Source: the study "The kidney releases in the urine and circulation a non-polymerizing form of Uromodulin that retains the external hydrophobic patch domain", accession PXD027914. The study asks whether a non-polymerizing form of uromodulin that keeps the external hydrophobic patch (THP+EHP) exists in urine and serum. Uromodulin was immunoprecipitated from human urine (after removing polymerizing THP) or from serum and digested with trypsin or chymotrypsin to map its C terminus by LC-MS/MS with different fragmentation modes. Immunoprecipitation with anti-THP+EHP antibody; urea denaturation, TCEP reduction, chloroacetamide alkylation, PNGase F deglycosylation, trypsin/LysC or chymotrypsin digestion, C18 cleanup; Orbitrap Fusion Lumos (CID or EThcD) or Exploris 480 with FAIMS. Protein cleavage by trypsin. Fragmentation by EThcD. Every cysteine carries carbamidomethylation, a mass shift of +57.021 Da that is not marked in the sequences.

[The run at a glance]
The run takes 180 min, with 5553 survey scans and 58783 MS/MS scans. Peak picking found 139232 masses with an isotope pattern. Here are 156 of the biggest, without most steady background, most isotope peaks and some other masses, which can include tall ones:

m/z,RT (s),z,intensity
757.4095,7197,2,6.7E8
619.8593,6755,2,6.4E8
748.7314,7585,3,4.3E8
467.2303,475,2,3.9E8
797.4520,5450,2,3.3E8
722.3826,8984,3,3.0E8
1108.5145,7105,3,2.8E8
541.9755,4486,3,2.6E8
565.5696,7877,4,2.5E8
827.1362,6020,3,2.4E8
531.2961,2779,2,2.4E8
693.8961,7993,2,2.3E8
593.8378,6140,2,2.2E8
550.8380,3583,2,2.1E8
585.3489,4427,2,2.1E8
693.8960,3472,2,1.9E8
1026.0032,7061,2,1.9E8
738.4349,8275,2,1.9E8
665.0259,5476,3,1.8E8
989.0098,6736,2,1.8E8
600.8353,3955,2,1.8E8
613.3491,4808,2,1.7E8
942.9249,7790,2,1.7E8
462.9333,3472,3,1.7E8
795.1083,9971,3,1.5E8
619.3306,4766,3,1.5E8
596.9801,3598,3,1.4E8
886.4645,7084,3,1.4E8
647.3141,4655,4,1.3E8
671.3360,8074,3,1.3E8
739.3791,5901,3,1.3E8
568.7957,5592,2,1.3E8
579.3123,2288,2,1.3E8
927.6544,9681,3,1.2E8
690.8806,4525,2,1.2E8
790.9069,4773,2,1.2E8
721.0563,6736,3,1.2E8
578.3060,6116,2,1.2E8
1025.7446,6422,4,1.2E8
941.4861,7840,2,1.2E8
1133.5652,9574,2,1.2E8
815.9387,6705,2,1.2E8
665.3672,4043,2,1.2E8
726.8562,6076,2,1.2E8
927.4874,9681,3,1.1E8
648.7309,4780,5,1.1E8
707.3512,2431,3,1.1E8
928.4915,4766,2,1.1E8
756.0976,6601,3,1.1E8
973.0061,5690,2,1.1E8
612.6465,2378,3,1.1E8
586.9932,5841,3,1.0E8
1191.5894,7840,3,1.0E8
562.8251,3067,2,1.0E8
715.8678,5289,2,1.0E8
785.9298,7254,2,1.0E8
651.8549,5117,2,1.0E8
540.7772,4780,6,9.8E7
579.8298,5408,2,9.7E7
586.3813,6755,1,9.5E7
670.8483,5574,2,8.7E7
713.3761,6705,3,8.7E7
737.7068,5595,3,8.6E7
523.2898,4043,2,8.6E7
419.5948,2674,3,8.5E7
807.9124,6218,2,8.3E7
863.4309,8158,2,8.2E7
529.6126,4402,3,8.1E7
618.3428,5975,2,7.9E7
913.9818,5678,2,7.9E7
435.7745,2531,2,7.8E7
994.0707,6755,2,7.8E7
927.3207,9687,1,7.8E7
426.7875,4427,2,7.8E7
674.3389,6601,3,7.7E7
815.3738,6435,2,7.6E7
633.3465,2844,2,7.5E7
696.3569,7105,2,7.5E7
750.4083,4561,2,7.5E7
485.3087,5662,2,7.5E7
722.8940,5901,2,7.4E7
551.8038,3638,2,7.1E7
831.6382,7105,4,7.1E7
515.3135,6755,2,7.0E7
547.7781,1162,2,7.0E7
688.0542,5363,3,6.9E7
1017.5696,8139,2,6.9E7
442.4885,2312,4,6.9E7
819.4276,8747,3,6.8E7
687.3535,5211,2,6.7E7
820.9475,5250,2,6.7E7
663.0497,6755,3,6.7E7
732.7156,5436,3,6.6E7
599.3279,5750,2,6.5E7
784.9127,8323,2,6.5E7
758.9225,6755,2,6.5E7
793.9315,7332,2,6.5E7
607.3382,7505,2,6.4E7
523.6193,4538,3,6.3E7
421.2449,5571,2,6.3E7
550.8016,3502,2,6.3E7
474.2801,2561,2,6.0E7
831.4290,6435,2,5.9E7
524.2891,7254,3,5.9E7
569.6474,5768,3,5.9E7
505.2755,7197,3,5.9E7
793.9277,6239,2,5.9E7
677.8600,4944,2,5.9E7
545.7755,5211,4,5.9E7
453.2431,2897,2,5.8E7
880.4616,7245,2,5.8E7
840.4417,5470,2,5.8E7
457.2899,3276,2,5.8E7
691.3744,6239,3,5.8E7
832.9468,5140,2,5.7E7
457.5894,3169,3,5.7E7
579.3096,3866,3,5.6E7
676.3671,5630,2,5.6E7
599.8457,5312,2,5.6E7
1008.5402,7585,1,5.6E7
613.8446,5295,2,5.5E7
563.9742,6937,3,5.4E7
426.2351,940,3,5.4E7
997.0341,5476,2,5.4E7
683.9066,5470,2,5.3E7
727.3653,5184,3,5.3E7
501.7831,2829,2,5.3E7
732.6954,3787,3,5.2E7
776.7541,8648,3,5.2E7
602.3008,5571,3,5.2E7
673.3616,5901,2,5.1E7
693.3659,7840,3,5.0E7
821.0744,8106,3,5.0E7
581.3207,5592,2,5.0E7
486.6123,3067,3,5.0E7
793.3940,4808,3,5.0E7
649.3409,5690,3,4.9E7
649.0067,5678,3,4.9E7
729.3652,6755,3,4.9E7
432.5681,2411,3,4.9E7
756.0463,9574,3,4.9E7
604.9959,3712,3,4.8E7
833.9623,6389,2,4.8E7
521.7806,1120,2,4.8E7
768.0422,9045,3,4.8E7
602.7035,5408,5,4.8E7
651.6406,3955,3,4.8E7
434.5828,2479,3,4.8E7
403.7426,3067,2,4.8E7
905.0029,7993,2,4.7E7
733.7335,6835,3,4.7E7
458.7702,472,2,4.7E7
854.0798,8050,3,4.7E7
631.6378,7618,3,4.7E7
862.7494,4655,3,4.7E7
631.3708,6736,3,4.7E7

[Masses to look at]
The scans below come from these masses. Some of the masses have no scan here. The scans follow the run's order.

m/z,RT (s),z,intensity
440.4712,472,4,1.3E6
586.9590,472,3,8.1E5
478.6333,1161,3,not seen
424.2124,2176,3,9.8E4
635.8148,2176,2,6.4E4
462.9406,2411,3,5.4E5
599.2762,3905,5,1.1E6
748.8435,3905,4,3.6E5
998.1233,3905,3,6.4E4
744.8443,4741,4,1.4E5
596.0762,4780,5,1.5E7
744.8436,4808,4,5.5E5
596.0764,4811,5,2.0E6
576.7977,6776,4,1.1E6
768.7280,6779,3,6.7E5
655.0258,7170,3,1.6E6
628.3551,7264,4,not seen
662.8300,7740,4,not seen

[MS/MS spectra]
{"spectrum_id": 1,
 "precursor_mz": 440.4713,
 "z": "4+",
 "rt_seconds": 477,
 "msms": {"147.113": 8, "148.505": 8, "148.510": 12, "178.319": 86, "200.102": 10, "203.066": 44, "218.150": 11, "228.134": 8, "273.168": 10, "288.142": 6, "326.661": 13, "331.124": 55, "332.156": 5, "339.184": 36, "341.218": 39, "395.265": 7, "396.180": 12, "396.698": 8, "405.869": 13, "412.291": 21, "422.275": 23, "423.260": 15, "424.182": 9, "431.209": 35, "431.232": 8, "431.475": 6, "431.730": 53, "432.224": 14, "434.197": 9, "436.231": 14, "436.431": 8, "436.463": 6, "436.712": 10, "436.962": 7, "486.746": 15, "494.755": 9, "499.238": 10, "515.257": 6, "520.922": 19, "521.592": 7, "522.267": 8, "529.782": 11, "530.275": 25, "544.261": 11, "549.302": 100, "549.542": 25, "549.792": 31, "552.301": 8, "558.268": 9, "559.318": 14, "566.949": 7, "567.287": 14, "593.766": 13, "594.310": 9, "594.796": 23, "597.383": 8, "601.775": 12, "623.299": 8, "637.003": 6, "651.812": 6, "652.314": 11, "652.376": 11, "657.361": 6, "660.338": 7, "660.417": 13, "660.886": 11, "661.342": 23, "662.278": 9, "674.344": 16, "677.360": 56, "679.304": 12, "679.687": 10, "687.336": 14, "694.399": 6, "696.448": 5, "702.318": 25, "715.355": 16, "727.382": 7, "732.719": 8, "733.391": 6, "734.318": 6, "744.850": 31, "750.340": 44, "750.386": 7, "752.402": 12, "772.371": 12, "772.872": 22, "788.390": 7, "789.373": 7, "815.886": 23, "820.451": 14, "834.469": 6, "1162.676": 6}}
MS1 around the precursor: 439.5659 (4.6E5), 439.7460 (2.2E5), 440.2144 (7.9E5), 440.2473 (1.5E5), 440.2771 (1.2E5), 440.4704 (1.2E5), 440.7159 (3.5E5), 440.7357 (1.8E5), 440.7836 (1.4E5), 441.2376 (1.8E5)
Peak annotations: y1 (147.113); y2 (218.150); y10++ (494.755); z3 (273.168); z7 (702.318); z10++ (486.746); z11++ (544.261); z15++ (772.371); z15+++ (515.257); b2 (200.102); c3 (332.156); c5 (559.318); c7 (788.390); c10++ (529.782); z15++ isotope (772.872)
Best match: AQDKVNDAAKENADAAK
Match confidence: fairly confident

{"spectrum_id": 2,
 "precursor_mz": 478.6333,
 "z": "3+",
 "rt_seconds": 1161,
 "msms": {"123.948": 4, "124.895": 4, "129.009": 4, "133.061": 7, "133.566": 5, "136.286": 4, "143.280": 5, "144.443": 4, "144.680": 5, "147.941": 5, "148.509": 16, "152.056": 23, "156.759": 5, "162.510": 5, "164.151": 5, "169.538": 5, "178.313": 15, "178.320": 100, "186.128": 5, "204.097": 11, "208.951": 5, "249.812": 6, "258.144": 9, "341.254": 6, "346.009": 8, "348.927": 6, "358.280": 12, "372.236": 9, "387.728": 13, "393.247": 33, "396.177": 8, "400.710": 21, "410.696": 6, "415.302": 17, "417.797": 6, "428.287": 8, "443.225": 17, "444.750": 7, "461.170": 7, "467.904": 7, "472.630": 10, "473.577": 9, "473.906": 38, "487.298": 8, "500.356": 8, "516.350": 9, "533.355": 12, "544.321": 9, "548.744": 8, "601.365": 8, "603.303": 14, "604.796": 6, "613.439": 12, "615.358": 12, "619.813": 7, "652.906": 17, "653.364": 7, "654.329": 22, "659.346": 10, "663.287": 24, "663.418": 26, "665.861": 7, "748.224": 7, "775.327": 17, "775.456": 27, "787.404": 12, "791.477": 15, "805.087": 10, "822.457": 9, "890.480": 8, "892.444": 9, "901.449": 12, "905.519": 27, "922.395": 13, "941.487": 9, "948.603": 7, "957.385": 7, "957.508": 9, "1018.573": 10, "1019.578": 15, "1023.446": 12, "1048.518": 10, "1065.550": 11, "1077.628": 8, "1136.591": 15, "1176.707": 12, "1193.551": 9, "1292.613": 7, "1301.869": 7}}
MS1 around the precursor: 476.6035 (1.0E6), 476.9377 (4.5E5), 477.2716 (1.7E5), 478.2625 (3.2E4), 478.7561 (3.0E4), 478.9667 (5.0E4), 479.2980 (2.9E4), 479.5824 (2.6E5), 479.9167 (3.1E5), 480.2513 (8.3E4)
Peak annotations: z4 (487.298); z7 (822.457); b3 (341.254); c3 (358.280); c5 (500.356); c6 (613.439); c9 (948.603); c11 (1176.707); c12++ (652.906); p-H2O+++ (472.630)
Best match: KLVAALHTPEVKK
Match confidence: fairly confident

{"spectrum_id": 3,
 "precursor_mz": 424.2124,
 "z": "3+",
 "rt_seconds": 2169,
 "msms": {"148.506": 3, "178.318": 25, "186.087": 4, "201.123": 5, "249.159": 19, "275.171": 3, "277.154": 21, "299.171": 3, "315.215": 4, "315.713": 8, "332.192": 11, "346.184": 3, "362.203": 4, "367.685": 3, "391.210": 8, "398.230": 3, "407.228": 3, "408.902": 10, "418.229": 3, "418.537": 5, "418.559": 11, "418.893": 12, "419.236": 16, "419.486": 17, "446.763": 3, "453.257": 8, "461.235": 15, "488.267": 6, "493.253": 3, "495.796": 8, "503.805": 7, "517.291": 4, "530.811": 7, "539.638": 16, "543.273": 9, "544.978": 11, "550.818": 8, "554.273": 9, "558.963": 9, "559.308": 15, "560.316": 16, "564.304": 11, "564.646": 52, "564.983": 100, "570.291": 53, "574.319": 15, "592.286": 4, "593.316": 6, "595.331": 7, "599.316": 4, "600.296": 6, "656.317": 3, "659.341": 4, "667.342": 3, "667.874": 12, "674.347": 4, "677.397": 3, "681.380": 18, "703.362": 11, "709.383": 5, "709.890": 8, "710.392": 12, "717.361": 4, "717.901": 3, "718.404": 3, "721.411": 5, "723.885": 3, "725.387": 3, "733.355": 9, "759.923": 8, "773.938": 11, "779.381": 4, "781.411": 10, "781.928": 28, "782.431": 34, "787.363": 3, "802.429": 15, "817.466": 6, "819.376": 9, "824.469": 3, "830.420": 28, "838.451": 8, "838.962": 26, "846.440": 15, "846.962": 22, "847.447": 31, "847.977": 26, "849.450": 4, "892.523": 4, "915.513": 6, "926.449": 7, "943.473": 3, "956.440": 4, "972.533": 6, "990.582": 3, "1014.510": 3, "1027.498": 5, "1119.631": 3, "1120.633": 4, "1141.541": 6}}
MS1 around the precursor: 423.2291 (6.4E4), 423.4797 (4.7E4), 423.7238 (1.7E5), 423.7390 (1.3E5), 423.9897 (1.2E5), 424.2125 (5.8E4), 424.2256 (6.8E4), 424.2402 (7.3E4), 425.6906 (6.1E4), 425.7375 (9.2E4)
Peak annotations: y3 (362.203); y8++ (543.273); y9++ (600.296); z3 (346.184); z4 (493.253); z5 (656.317); z6 (819.376); z7 (956.440); z9++ (592.286); b2 (186.087); b3 (299.171); c4 (453.257); c6 (779.381); c7 (926.449); c8 (1027.498); c9 (1141.541); p-NH3+++ (418.537)
Best match: ANLHYYFTNK
Match confidence: fairly confident

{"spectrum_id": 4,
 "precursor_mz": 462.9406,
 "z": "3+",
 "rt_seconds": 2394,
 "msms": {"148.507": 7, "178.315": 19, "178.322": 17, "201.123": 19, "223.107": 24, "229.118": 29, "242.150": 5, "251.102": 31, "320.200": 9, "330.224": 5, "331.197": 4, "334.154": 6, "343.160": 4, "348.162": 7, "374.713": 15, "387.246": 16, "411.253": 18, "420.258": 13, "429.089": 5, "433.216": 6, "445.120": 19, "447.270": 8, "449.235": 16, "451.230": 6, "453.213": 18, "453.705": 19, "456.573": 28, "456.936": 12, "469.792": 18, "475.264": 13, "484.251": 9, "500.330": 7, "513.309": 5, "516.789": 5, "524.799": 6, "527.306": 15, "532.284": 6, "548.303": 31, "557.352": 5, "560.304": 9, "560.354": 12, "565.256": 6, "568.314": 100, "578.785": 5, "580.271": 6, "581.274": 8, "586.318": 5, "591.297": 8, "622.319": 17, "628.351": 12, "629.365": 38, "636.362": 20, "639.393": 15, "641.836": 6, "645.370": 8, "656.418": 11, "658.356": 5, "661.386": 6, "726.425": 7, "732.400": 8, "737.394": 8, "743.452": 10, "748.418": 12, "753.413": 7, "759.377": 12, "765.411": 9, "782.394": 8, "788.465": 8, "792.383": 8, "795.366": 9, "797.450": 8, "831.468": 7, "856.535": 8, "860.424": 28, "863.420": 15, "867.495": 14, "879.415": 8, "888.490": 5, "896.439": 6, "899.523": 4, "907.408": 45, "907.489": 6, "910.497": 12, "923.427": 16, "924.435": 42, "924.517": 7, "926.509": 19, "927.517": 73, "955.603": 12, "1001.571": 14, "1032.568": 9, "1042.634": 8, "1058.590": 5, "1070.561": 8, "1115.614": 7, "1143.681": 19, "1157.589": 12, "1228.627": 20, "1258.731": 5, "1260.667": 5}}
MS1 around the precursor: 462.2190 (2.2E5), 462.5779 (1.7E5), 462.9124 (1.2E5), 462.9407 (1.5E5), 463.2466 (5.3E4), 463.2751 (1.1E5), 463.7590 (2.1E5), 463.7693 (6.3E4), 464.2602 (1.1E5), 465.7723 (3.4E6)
Peak annotations: y4 (449.235); y5 (548.303); y6 (661.386); y6++ (331.197); y7 (748.418); y7++ (374.713); z4 (433.216); z5 (532.284); z6 (645.370); z7 (732.400); z8 (831.468); z9 (888.490); z10 (1001.571); z11 (1058.590); z12 (1115.614); z13++ (636.362); b7 (639.393); b7++ (320.200); b8 (726.425); b9++ (420.258); b10++ (469.792); b11++ (513.309); c3 (330.224); c4 (387.246); c5 (500.330); c6 (557.352); c7 (656.418); c8 (743.452); c9 (856.535); c10 (955.603); c11 (1042.634); c12 (1143.681); c13++ (629.365); b9-H2O++ (411.253); p-H2O+++ (456.936)
Best match: VRGGLGVSIVSTNK
Match confidence: confident

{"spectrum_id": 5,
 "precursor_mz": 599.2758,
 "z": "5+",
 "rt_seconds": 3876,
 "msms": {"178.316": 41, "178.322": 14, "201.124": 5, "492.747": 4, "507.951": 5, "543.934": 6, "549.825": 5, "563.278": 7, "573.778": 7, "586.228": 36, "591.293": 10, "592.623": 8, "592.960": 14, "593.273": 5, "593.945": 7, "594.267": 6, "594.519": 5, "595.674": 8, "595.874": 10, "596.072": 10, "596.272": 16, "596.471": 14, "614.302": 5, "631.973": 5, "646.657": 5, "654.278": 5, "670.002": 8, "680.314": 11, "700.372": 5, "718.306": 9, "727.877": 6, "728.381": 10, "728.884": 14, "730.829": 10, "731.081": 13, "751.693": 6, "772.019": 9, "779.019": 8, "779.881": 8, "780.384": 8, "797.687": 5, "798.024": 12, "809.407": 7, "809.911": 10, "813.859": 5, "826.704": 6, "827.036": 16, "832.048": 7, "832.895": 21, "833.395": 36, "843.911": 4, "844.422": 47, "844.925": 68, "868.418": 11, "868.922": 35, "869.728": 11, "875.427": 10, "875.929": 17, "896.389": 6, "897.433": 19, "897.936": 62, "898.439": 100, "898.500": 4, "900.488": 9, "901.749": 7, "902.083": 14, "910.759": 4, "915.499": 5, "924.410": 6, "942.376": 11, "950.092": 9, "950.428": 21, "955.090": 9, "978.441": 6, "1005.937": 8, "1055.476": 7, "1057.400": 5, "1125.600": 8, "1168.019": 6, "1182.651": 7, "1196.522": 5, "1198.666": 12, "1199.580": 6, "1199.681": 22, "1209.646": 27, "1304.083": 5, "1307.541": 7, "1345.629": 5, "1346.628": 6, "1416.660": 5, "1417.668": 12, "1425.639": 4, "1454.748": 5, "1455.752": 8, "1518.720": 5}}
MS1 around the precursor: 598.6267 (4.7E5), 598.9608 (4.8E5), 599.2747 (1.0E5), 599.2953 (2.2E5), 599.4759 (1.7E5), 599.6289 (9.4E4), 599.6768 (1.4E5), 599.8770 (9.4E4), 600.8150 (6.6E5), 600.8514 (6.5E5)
Peak annotations: z10++ (573.778); z14++ (779.881); z15++ (843.911); z20+++ (772.019); z24+++ (950.092); c5 (680.314); c7 (942.376); c8 (1057.400); c10 (1307.541); c10++ (654.278); c11++ (718.306); c15++ (924.410); c16++ (1005.937); c17++ (1055.476); c20+++ (797.687); c21+++ (826.704); c23+++ (901.749); c24+++ (955.090); p-H2O^5 (595.674); p-NH3^5 (595.874); p-NH3^5 isotope (596.072); p-NH3^5 2nd isotope (596.272); p-NH3^5 3rd isotope (596.471); z14++ isotope (780.384); c20+++ isotope (798.024); c21+++ isotope (827.036); c23+++ isotope (902.083); z24+++ isotope (950.428)
Best match: QGWQYM(ox)DDLHQNIGQYVHSGSKPCK
Match confidence: fairly confident

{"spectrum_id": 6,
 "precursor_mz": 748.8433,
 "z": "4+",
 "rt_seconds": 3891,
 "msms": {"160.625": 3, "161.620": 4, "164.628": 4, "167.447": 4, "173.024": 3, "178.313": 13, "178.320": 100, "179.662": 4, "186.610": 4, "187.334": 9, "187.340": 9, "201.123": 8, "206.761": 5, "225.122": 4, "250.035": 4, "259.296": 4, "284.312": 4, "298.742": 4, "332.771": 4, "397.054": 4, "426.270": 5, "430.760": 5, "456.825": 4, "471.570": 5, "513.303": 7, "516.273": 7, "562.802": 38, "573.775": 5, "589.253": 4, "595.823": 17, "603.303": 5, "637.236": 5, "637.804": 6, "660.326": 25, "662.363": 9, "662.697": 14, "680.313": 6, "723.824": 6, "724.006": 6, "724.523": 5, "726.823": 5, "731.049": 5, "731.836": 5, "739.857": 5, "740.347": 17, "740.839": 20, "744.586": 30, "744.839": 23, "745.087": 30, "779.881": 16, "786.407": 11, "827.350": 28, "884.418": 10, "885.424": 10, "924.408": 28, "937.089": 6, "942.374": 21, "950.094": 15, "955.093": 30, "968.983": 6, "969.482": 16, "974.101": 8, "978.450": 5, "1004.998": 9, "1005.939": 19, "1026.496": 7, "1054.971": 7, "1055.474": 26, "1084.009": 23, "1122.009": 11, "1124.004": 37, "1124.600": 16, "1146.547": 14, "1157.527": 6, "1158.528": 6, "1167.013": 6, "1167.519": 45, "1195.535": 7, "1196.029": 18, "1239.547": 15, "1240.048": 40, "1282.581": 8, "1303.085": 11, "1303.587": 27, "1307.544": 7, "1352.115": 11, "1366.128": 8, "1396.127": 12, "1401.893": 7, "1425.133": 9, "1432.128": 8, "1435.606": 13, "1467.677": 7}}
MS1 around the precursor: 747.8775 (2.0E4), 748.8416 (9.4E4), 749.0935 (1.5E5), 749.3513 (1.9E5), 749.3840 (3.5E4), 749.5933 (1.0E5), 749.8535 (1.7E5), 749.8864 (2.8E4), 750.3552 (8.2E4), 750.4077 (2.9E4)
The same neutral mass as scan 5, in a different charge state and at about the same time. Shared peaks include scan 5's c10, c15++, c16++, c17++, c24+++, z10++, z14++ and z24+++.
Peak annotations: z4 (516.273); z5 (603.303); z6 (660.326); z8 (884.418); z10 (1146.547); z10++ (573.775); z11++ (637.804); z14++ (779.881); z17++ (968.983); z18++ (1026.496); z19++ (1084.009); z20++ (1157.527); z22++ (1303.085); z23++ (1396.127); z24+++ (950.094); c5 (680.313); c6 (827.350); c7 (942.374); c10 (1307.544); c11 (1435.606); c15++ (924.408); c16++ (1005.939); c17++ (1055.474); c18++ (1124.004); c19++ (1167.519); c20++ (1196.029); c21++ (1239.547); c22++ (1303.587); c23++ (1352.115); c24++ (1432.128); c24+++ (955.093); z8+H (885.424); p-NH3++++ (744.586); p-NH3++++ isotope (744.839); p-NH3++++ 2nd isotope (745.087); c21++ isotope (1240.048)
Best match: QGWQYM(ox)DDLHQNIGQYVHSGSKPCK
Match confidence: confident

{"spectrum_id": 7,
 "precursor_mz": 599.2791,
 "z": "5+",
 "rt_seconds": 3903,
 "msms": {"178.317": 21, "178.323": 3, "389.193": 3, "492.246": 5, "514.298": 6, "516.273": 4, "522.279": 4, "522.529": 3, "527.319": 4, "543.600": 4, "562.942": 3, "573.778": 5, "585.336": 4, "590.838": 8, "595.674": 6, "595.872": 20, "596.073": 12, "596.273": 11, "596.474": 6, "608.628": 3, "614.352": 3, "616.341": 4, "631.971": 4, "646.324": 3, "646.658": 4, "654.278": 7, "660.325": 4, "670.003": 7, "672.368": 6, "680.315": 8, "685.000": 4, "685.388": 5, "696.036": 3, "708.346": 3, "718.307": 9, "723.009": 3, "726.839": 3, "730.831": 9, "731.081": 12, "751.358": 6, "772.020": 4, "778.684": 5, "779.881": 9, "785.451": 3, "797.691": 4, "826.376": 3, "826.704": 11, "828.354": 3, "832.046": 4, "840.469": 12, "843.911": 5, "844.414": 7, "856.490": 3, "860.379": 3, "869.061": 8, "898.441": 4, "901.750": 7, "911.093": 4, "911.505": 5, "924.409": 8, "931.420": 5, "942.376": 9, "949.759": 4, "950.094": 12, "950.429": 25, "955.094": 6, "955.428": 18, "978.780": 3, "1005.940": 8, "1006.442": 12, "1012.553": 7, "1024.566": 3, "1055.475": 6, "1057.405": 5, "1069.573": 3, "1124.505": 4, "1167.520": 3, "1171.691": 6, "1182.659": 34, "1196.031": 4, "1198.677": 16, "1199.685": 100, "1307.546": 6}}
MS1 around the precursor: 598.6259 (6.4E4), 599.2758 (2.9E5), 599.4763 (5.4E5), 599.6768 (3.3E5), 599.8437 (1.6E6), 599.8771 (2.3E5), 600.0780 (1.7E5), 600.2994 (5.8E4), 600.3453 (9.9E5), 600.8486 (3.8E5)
Same neutral mass as scan 6, at another charge and at about the same time. Recurring here: that scan's c19++, c20++, c24+++, z4, z6, z10++, z14++ and z24+++.
Peak annotations: y24+++ (955.428); z4 (516.273); z6 (660.325); z9++ (492.246); z10++ (573.778); z14++ (779.881); z15++ (843.911); z15+++ (562.942); z16+++ (608.628); z17+++ (646.324); z19+++ (723.009); z20+++ (772.020); z21+++ (826.376); z22+++ (869.061); z24+++ (950.094); c3 (389.193); c5 (680.315); c7 (942.376); c8 (1057.405); c10 (1307.546); c10++ (654.278); c11++ (718.307); c14++ (860.379); c15++ (924.409); c16++ (1005.940); c17++ (1055.475); c19++ (1167.520); c19+++ (778.684); c20++ (1196.031); c20+++ (797.691); c21+++ (826.704); c23+++ (901.750); c24+++ (955.094); p-H2O^5 (595.674); p-NH3^5 (595.872); p-NH3^5 isotope (596.073); p-NH3^5 2nd isotope (596.273); p-NH3^5 3rd isotope (596.474); z17+++ isotope (646.658); z15++ isotope (844.414); z24+++ isotope (950.429); c16++ isotope (1006.442)
Best match: QGWQYM(ox)DDLHQNIGQYVHSGSKPCK
Match confidence: fairly confident
Likely co-fragmented peptide: LGTAAISAPELR (2+, m/z 599.84): y4 (514.298); b6 (527.319); y5 (585.336); b7 (614.352); y6 (672.368); b8 (685.388); y7 (785.451); y8 (856.490); b11 (1024.566)

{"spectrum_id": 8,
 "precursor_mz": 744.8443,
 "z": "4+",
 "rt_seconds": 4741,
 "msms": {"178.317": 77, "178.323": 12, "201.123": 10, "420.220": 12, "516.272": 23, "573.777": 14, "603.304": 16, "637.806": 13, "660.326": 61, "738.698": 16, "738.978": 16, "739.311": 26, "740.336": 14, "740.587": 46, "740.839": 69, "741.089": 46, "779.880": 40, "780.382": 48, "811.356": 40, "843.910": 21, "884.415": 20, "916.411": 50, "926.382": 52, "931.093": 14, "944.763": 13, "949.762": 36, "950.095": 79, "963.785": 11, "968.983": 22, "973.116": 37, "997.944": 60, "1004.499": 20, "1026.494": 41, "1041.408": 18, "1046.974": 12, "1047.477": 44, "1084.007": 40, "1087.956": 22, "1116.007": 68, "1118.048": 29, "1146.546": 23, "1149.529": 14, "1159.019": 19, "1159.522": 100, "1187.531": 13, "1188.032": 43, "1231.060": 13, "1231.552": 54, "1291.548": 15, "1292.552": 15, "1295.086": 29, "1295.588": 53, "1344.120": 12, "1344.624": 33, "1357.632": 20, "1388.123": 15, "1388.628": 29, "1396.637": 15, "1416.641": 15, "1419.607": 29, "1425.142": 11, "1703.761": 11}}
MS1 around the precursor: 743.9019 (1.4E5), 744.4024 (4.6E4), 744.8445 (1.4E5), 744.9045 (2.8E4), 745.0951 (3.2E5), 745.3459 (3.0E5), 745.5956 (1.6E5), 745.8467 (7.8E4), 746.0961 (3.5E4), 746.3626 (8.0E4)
Compared with scan 5, the neutral mass is about 15.99 Da lighter. Shared peaks include that scan's z10++, z14++ and z15++. Shifted by that mass, divided by the ion's charge: that scan's c7 to 926.382, c8 to 1041.408, c10 to 1291.548, c15++ to 916.411, c16++ to 997.944.
Peak annotations: y23+++ (931.093); y24+++ (950.095); z4 (516.272); z5 (603.304); z6 (660.326); z8 (884.415); z10 (1146.546); z10++ (573.777); z11++ (637.806); z14++ (779.880); z15++ (843.910); z17++ (968.983); z18++ (1026.494); z19++ (1084.007); z20++ (1149.529); z21++ (1231.060); z22++ (1295.086); z23++ (1388.123); z24++ (1416.641); z24+++ (944.763); c6 (811.356); c7 (926.382); c8 (1041.408); c10 (1291.548); c11 (1419.607); c14 (1703.761); c15++ (916.411); c16++ (997.944); c17++ (1047.477); c18++ (1116.007); c19++ (1159.522); c20++ (1188.032); c21++ (1231.552); c22++ (1295.588); c23++ (1344.120); c24+++ (949.762); p-H2O++++ (740.336); p-NH3++++ (740.587); p-NH3++++ isotope (740.839); p-NH3++++ 2nd isotope (741.089); z14++ isotope (780.382); c10 isotope (1292.552); c23++ isotope (1344.624); z23++ isotope (1388.628)
Best match: QGWQYMDDLHQNIGQYVHSGSKPCK
Match confidence: confident

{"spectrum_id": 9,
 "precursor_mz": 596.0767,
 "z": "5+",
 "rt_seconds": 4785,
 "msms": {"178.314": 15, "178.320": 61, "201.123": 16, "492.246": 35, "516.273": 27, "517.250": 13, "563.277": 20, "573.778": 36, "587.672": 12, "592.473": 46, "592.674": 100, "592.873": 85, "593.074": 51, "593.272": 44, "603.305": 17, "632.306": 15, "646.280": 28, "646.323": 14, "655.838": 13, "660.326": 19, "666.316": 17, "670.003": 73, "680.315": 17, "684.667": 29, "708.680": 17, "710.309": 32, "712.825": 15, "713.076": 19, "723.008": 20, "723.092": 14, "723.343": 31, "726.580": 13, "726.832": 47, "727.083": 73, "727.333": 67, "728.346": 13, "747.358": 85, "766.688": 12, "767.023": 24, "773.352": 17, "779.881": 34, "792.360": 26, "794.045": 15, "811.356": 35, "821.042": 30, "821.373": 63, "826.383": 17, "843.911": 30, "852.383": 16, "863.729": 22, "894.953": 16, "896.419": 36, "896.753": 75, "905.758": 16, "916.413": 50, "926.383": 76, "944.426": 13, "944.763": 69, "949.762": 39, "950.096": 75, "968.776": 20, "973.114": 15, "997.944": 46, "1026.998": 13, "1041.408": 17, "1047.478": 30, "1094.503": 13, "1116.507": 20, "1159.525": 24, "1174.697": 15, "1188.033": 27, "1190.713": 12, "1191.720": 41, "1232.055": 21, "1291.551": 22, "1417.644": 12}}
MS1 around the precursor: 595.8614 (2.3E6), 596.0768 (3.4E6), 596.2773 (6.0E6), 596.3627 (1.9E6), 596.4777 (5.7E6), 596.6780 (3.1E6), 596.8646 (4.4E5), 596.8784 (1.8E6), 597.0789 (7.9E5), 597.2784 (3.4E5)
The same neutral mass as scan 8, at another charge. The peaks in common include that scan's y24+++, z4, z5, z6, z10++, z14++, z15++ and z24+++.
Peak annotations: y19+++ (728.346); y21+++ (826.383); y24+++ (950.096); z4 (516.273); z5 (603.305); z6 (660.326); z7 (747.358); z9++ (492.246); z10++ (573.778); z12++ (666.316); z14++ (779.881); z15++ (843.911); z17+++ (646.323); z18+++ (684.667); z19+++ (723.008); z20+++ (766.688); z21+++ (821.042); z22+++ (863.729); z24+++ (944.763); c4 (517.250); c5 (680.315); c6 (811.356); c7 (926.383); c8 (1041.408); c10 (1291.551); c10++ (646.280); c11++ (710.309); c14++ (852.383); c15++ (916.413); c16++ (997.944); c17++ (1047.478); c19++ (1159.525); c19+++ (773.352); c20++ (1188.033); c20+++ (792.360); c21+++ (821.373); c23+++ (896.419); c24+++ (949.762); p-H2O^5 (592.473); p-NH3^5 (592.674); p-NH3^5 isotope (592.873); p-NH3^5 2nd isotope (593.074); p-NH3^5 3rd isotope (593.272); z19+++ isotope (723.343); z20+++ isotope (767.023); c23+++ isotope (896.753)
Best match: QGWQYMDDLHQNIGQYVHSGSKPCK
Match confidence: confident

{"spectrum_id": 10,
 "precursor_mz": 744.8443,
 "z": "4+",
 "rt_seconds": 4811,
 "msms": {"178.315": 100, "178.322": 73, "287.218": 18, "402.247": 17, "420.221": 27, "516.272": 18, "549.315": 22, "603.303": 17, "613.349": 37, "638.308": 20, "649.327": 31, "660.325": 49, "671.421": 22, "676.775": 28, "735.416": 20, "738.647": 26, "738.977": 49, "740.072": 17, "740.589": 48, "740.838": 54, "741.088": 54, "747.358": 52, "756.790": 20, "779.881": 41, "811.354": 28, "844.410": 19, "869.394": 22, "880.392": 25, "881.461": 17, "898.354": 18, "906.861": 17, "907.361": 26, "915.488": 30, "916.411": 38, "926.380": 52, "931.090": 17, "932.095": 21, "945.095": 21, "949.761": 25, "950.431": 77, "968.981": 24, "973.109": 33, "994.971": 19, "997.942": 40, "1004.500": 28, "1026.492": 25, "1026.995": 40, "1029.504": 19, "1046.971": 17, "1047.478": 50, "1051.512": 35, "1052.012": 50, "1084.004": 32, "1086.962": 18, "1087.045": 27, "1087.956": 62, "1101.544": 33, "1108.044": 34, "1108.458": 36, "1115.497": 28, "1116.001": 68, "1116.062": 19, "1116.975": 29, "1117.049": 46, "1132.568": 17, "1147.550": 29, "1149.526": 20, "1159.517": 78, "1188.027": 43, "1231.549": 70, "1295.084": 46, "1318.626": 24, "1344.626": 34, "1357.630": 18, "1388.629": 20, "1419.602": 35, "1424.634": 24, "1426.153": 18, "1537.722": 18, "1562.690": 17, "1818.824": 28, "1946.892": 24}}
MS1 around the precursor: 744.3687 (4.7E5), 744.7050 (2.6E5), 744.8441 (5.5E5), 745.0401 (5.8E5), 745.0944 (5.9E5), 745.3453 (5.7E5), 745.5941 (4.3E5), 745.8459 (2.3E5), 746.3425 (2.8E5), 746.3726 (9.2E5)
The same precursor as scan 8. Recurring here: that scan's z5, z6, z14++, z17++, z18++, z19++, z20++ and z22++.
Peak annotations: y23+++ (931.090); y24++ (1424.634); z4 (516.272); z5 (603.303); z6 (660.325); z7 (747.358); z14++ (779.881); z17++ (968.981); z18++ (1026.492); z19++ (1084.004); z20++ (1149.526); z22++ (1295.084); c6 (811.354); c7 (926.380); c11 (1419.602); c15++ (916.411); c16++ (997.942); c17++ (1047.478); c18++ (1116.001); c19++ (1159.517); c20++ (1188.027); c21++ (1231.549); c24+++ (949.761); z10+H (1147.550); p-NH3++++ (740.589); p-NH3++++ isotope (740.838); p-NH3++++ 2nd isotope (741.088); z18++ isotope (1026.995)
Best match: QGWQYMDDLHQNIGQYVHSGSKPCK
Match confidence: confident

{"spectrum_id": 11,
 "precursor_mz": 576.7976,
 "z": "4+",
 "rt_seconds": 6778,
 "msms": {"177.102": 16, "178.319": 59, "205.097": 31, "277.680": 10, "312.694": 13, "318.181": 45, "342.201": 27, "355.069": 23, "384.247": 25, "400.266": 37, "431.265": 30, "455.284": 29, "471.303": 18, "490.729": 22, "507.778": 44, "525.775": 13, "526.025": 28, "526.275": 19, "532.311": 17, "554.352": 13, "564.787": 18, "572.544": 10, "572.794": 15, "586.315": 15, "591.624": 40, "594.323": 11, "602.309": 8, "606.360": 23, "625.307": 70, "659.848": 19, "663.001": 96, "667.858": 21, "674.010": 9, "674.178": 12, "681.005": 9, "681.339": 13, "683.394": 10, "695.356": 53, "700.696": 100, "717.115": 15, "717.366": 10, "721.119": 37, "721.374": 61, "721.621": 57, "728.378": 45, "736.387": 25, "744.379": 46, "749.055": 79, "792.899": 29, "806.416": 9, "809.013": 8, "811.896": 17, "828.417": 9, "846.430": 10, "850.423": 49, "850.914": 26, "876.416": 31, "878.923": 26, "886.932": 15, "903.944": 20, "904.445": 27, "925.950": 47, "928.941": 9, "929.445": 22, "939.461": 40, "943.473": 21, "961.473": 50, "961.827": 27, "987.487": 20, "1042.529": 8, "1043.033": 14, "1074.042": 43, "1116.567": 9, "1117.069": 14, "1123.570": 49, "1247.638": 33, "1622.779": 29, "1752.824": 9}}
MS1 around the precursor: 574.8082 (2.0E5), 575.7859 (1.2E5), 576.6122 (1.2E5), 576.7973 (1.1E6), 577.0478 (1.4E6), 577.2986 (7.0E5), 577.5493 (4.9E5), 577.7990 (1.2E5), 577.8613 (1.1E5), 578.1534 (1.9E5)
Peak annotations: y3 (400.266); y4 (471.303); y10++ (594.323); y11++ (667.858); y12++ (736.387); y15++ (886.932); y15+++ (591.624); y16+++ (625.307); y17+++ (663.001); y18+++ (700.696); y18++++ (525.775); z3 (384.247); z4 (455.284); z5 (554.352); z5++ (277.680); z6 (683.394); z6++ (342.201); z10++ (586.315); z11++ (659.848); z12++ (728.378); z13++ (792.899); z15++ (878.923); z16++ (929.445); z18++ (1042.529); z18+++ (695.356); z19+++ (744.379); b2 (205.097); b3 (318.181); b4 (431.265); b5 (532.311); c6 (606.360); c8 (850.423); c9 (987.487); c11 (1247.638); c14 (1622.779); c14++ (811.896); c15++ (876.416); c16++ (925.950); c17++ (961.473); c19++ (1074.042); y16-NH3++ (928.941); a2 (177.102); p-NH3++++ (572.544); y18++++ isotope (526.025); y18++++ 2nd isotope (526.275); p-NH3++++ isotope (572.794); z18++ isotope (1043.033)
Best match: GFLITGDEHFLDPYEVAKPR
Match confidence: confident

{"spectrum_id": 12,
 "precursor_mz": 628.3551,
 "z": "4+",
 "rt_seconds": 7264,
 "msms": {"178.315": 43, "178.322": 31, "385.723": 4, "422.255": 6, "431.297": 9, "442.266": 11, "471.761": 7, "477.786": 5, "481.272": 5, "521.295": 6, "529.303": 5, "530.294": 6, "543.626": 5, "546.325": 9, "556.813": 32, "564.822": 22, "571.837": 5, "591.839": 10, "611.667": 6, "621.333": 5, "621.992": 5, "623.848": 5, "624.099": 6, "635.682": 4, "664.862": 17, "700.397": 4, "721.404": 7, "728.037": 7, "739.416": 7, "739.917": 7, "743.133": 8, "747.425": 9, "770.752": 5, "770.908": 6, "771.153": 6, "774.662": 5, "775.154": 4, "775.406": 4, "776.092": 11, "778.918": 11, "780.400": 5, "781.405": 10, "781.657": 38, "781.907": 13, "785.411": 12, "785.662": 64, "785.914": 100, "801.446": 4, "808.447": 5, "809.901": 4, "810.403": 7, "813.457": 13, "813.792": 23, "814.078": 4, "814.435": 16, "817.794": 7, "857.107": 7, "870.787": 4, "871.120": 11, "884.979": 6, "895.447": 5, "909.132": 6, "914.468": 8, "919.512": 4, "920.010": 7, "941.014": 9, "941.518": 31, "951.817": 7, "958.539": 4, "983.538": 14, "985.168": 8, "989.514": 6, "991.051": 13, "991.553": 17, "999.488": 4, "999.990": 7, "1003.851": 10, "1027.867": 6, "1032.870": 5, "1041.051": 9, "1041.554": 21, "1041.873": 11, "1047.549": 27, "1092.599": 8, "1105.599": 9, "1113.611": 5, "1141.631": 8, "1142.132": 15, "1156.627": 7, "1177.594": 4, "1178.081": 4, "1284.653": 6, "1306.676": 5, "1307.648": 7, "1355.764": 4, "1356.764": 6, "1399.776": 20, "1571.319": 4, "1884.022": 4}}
Peak annotations: none made
Best match: unassigned

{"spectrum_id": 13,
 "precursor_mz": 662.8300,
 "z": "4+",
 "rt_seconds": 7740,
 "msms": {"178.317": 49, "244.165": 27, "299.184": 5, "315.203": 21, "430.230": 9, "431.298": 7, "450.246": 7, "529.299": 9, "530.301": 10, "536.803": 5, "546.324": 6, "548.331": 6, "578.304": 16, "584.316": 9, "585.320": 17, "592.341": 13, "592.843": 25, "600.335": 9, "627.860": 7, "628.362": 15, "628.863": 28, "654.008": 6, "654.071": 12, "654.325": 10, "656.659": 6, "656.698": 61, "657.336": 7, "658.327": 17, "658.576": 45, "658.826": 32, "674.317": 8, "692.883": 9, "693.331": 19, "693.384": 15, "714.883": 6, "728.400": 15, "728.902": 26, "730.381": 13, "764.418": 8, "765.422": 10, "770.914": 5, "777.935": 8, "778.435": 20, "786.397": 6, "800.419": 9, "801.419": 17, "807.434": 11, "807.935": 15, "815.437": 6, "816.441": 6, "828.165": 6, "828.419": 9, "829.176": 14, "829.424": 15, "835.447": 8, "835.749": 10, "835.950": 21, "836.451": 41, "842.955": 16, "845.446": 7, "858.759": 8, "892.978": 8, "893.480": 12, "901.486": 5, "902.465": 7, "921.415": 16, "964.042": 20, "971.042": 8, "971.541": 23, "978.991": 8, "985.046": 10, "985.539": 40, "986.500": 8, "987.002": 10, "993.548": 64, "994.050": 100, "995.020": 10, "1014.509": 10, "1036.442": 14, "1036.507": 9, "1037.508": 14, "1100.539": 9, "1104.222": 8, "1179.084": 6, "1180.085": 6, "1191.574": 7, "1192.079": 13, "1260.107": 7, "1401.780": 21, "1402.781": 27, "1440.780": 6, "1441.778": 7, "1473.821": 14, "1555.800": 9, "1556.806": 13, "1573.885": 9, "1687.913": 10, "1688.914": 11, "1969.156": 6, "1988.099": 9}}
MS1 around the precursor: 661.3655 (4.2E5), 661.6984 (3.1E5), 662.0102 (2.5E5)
Peak annotations: y14++ (815.437); y17++ (987.002); z7 (902.465); z14++ (807.434); z17++ (978.991); z18++ (1036.507); z19++ (1100.539); c3 (450.246); c4 (578.304); c5 (693.331); c7 (921.415); c8 (1036.442); c11++ (674.317); c20++ (1191.574); p-NH3++++ (658.576); p-NH3++++ isotope (658.826); z14++ isotope (807.935); c20++ isotope (1192.079)
Best match: EFRQDNNDTPLVLMGYFNPIHK
Match confidence: fairly confident
Likely co-fragmented peptide: AITKDQLIADLAEAVDAPK (3+, m/z 661.37): y2 (244.165); y3 (315.203); y4 (430.230); b5 (529.299); y6 (600.335); y8 (800.419)

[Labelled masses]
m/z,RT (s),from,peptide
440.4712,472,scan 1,AQDKVNDAAKENADAAK
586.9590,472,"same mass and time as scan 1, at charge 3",AQDKVNDAAKENADAAK
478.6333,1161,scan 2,KLVAALHTPEVKK
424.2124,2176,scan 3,ANLHYYFTNK
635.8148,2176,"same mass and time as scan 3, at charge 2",ANLHYYFTNK
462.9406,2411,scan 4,VRGGLGVSIVSTNK
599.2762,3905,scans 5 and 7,QGWQYM(ox)DDLHQNIGQYVHSGSKPCK
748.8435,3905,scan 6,QGWQYM(ox)DDLHQNIGQYVHSGSKPCK
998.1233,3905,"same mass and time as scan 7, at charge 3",QGWQYM(ox)DDLHQNIGQYVHSGSKPCK
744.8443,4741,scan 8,QGWQYMDDLHQNIGQYVHSGSKPCK
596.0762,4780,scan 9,QGWQYMDDLHQNIGQYVHSGSKPCK
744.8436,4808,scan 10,QGWQYMDDLHQNIGQYVHSGSKPCK
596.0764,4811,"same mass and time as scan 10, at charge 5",QGWQYMDDLHQNIGQYVHSGSKPCK
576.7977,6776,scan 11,GFLITGDEHFLDPYEVAKPR
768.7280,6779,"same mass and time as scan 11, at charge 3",GFLITGDEHFLDPYEVAKPR
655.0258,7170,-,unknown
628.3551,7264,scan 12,unknown
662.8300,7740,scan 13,EFRQDNNDTPLVLMGYFNPIHK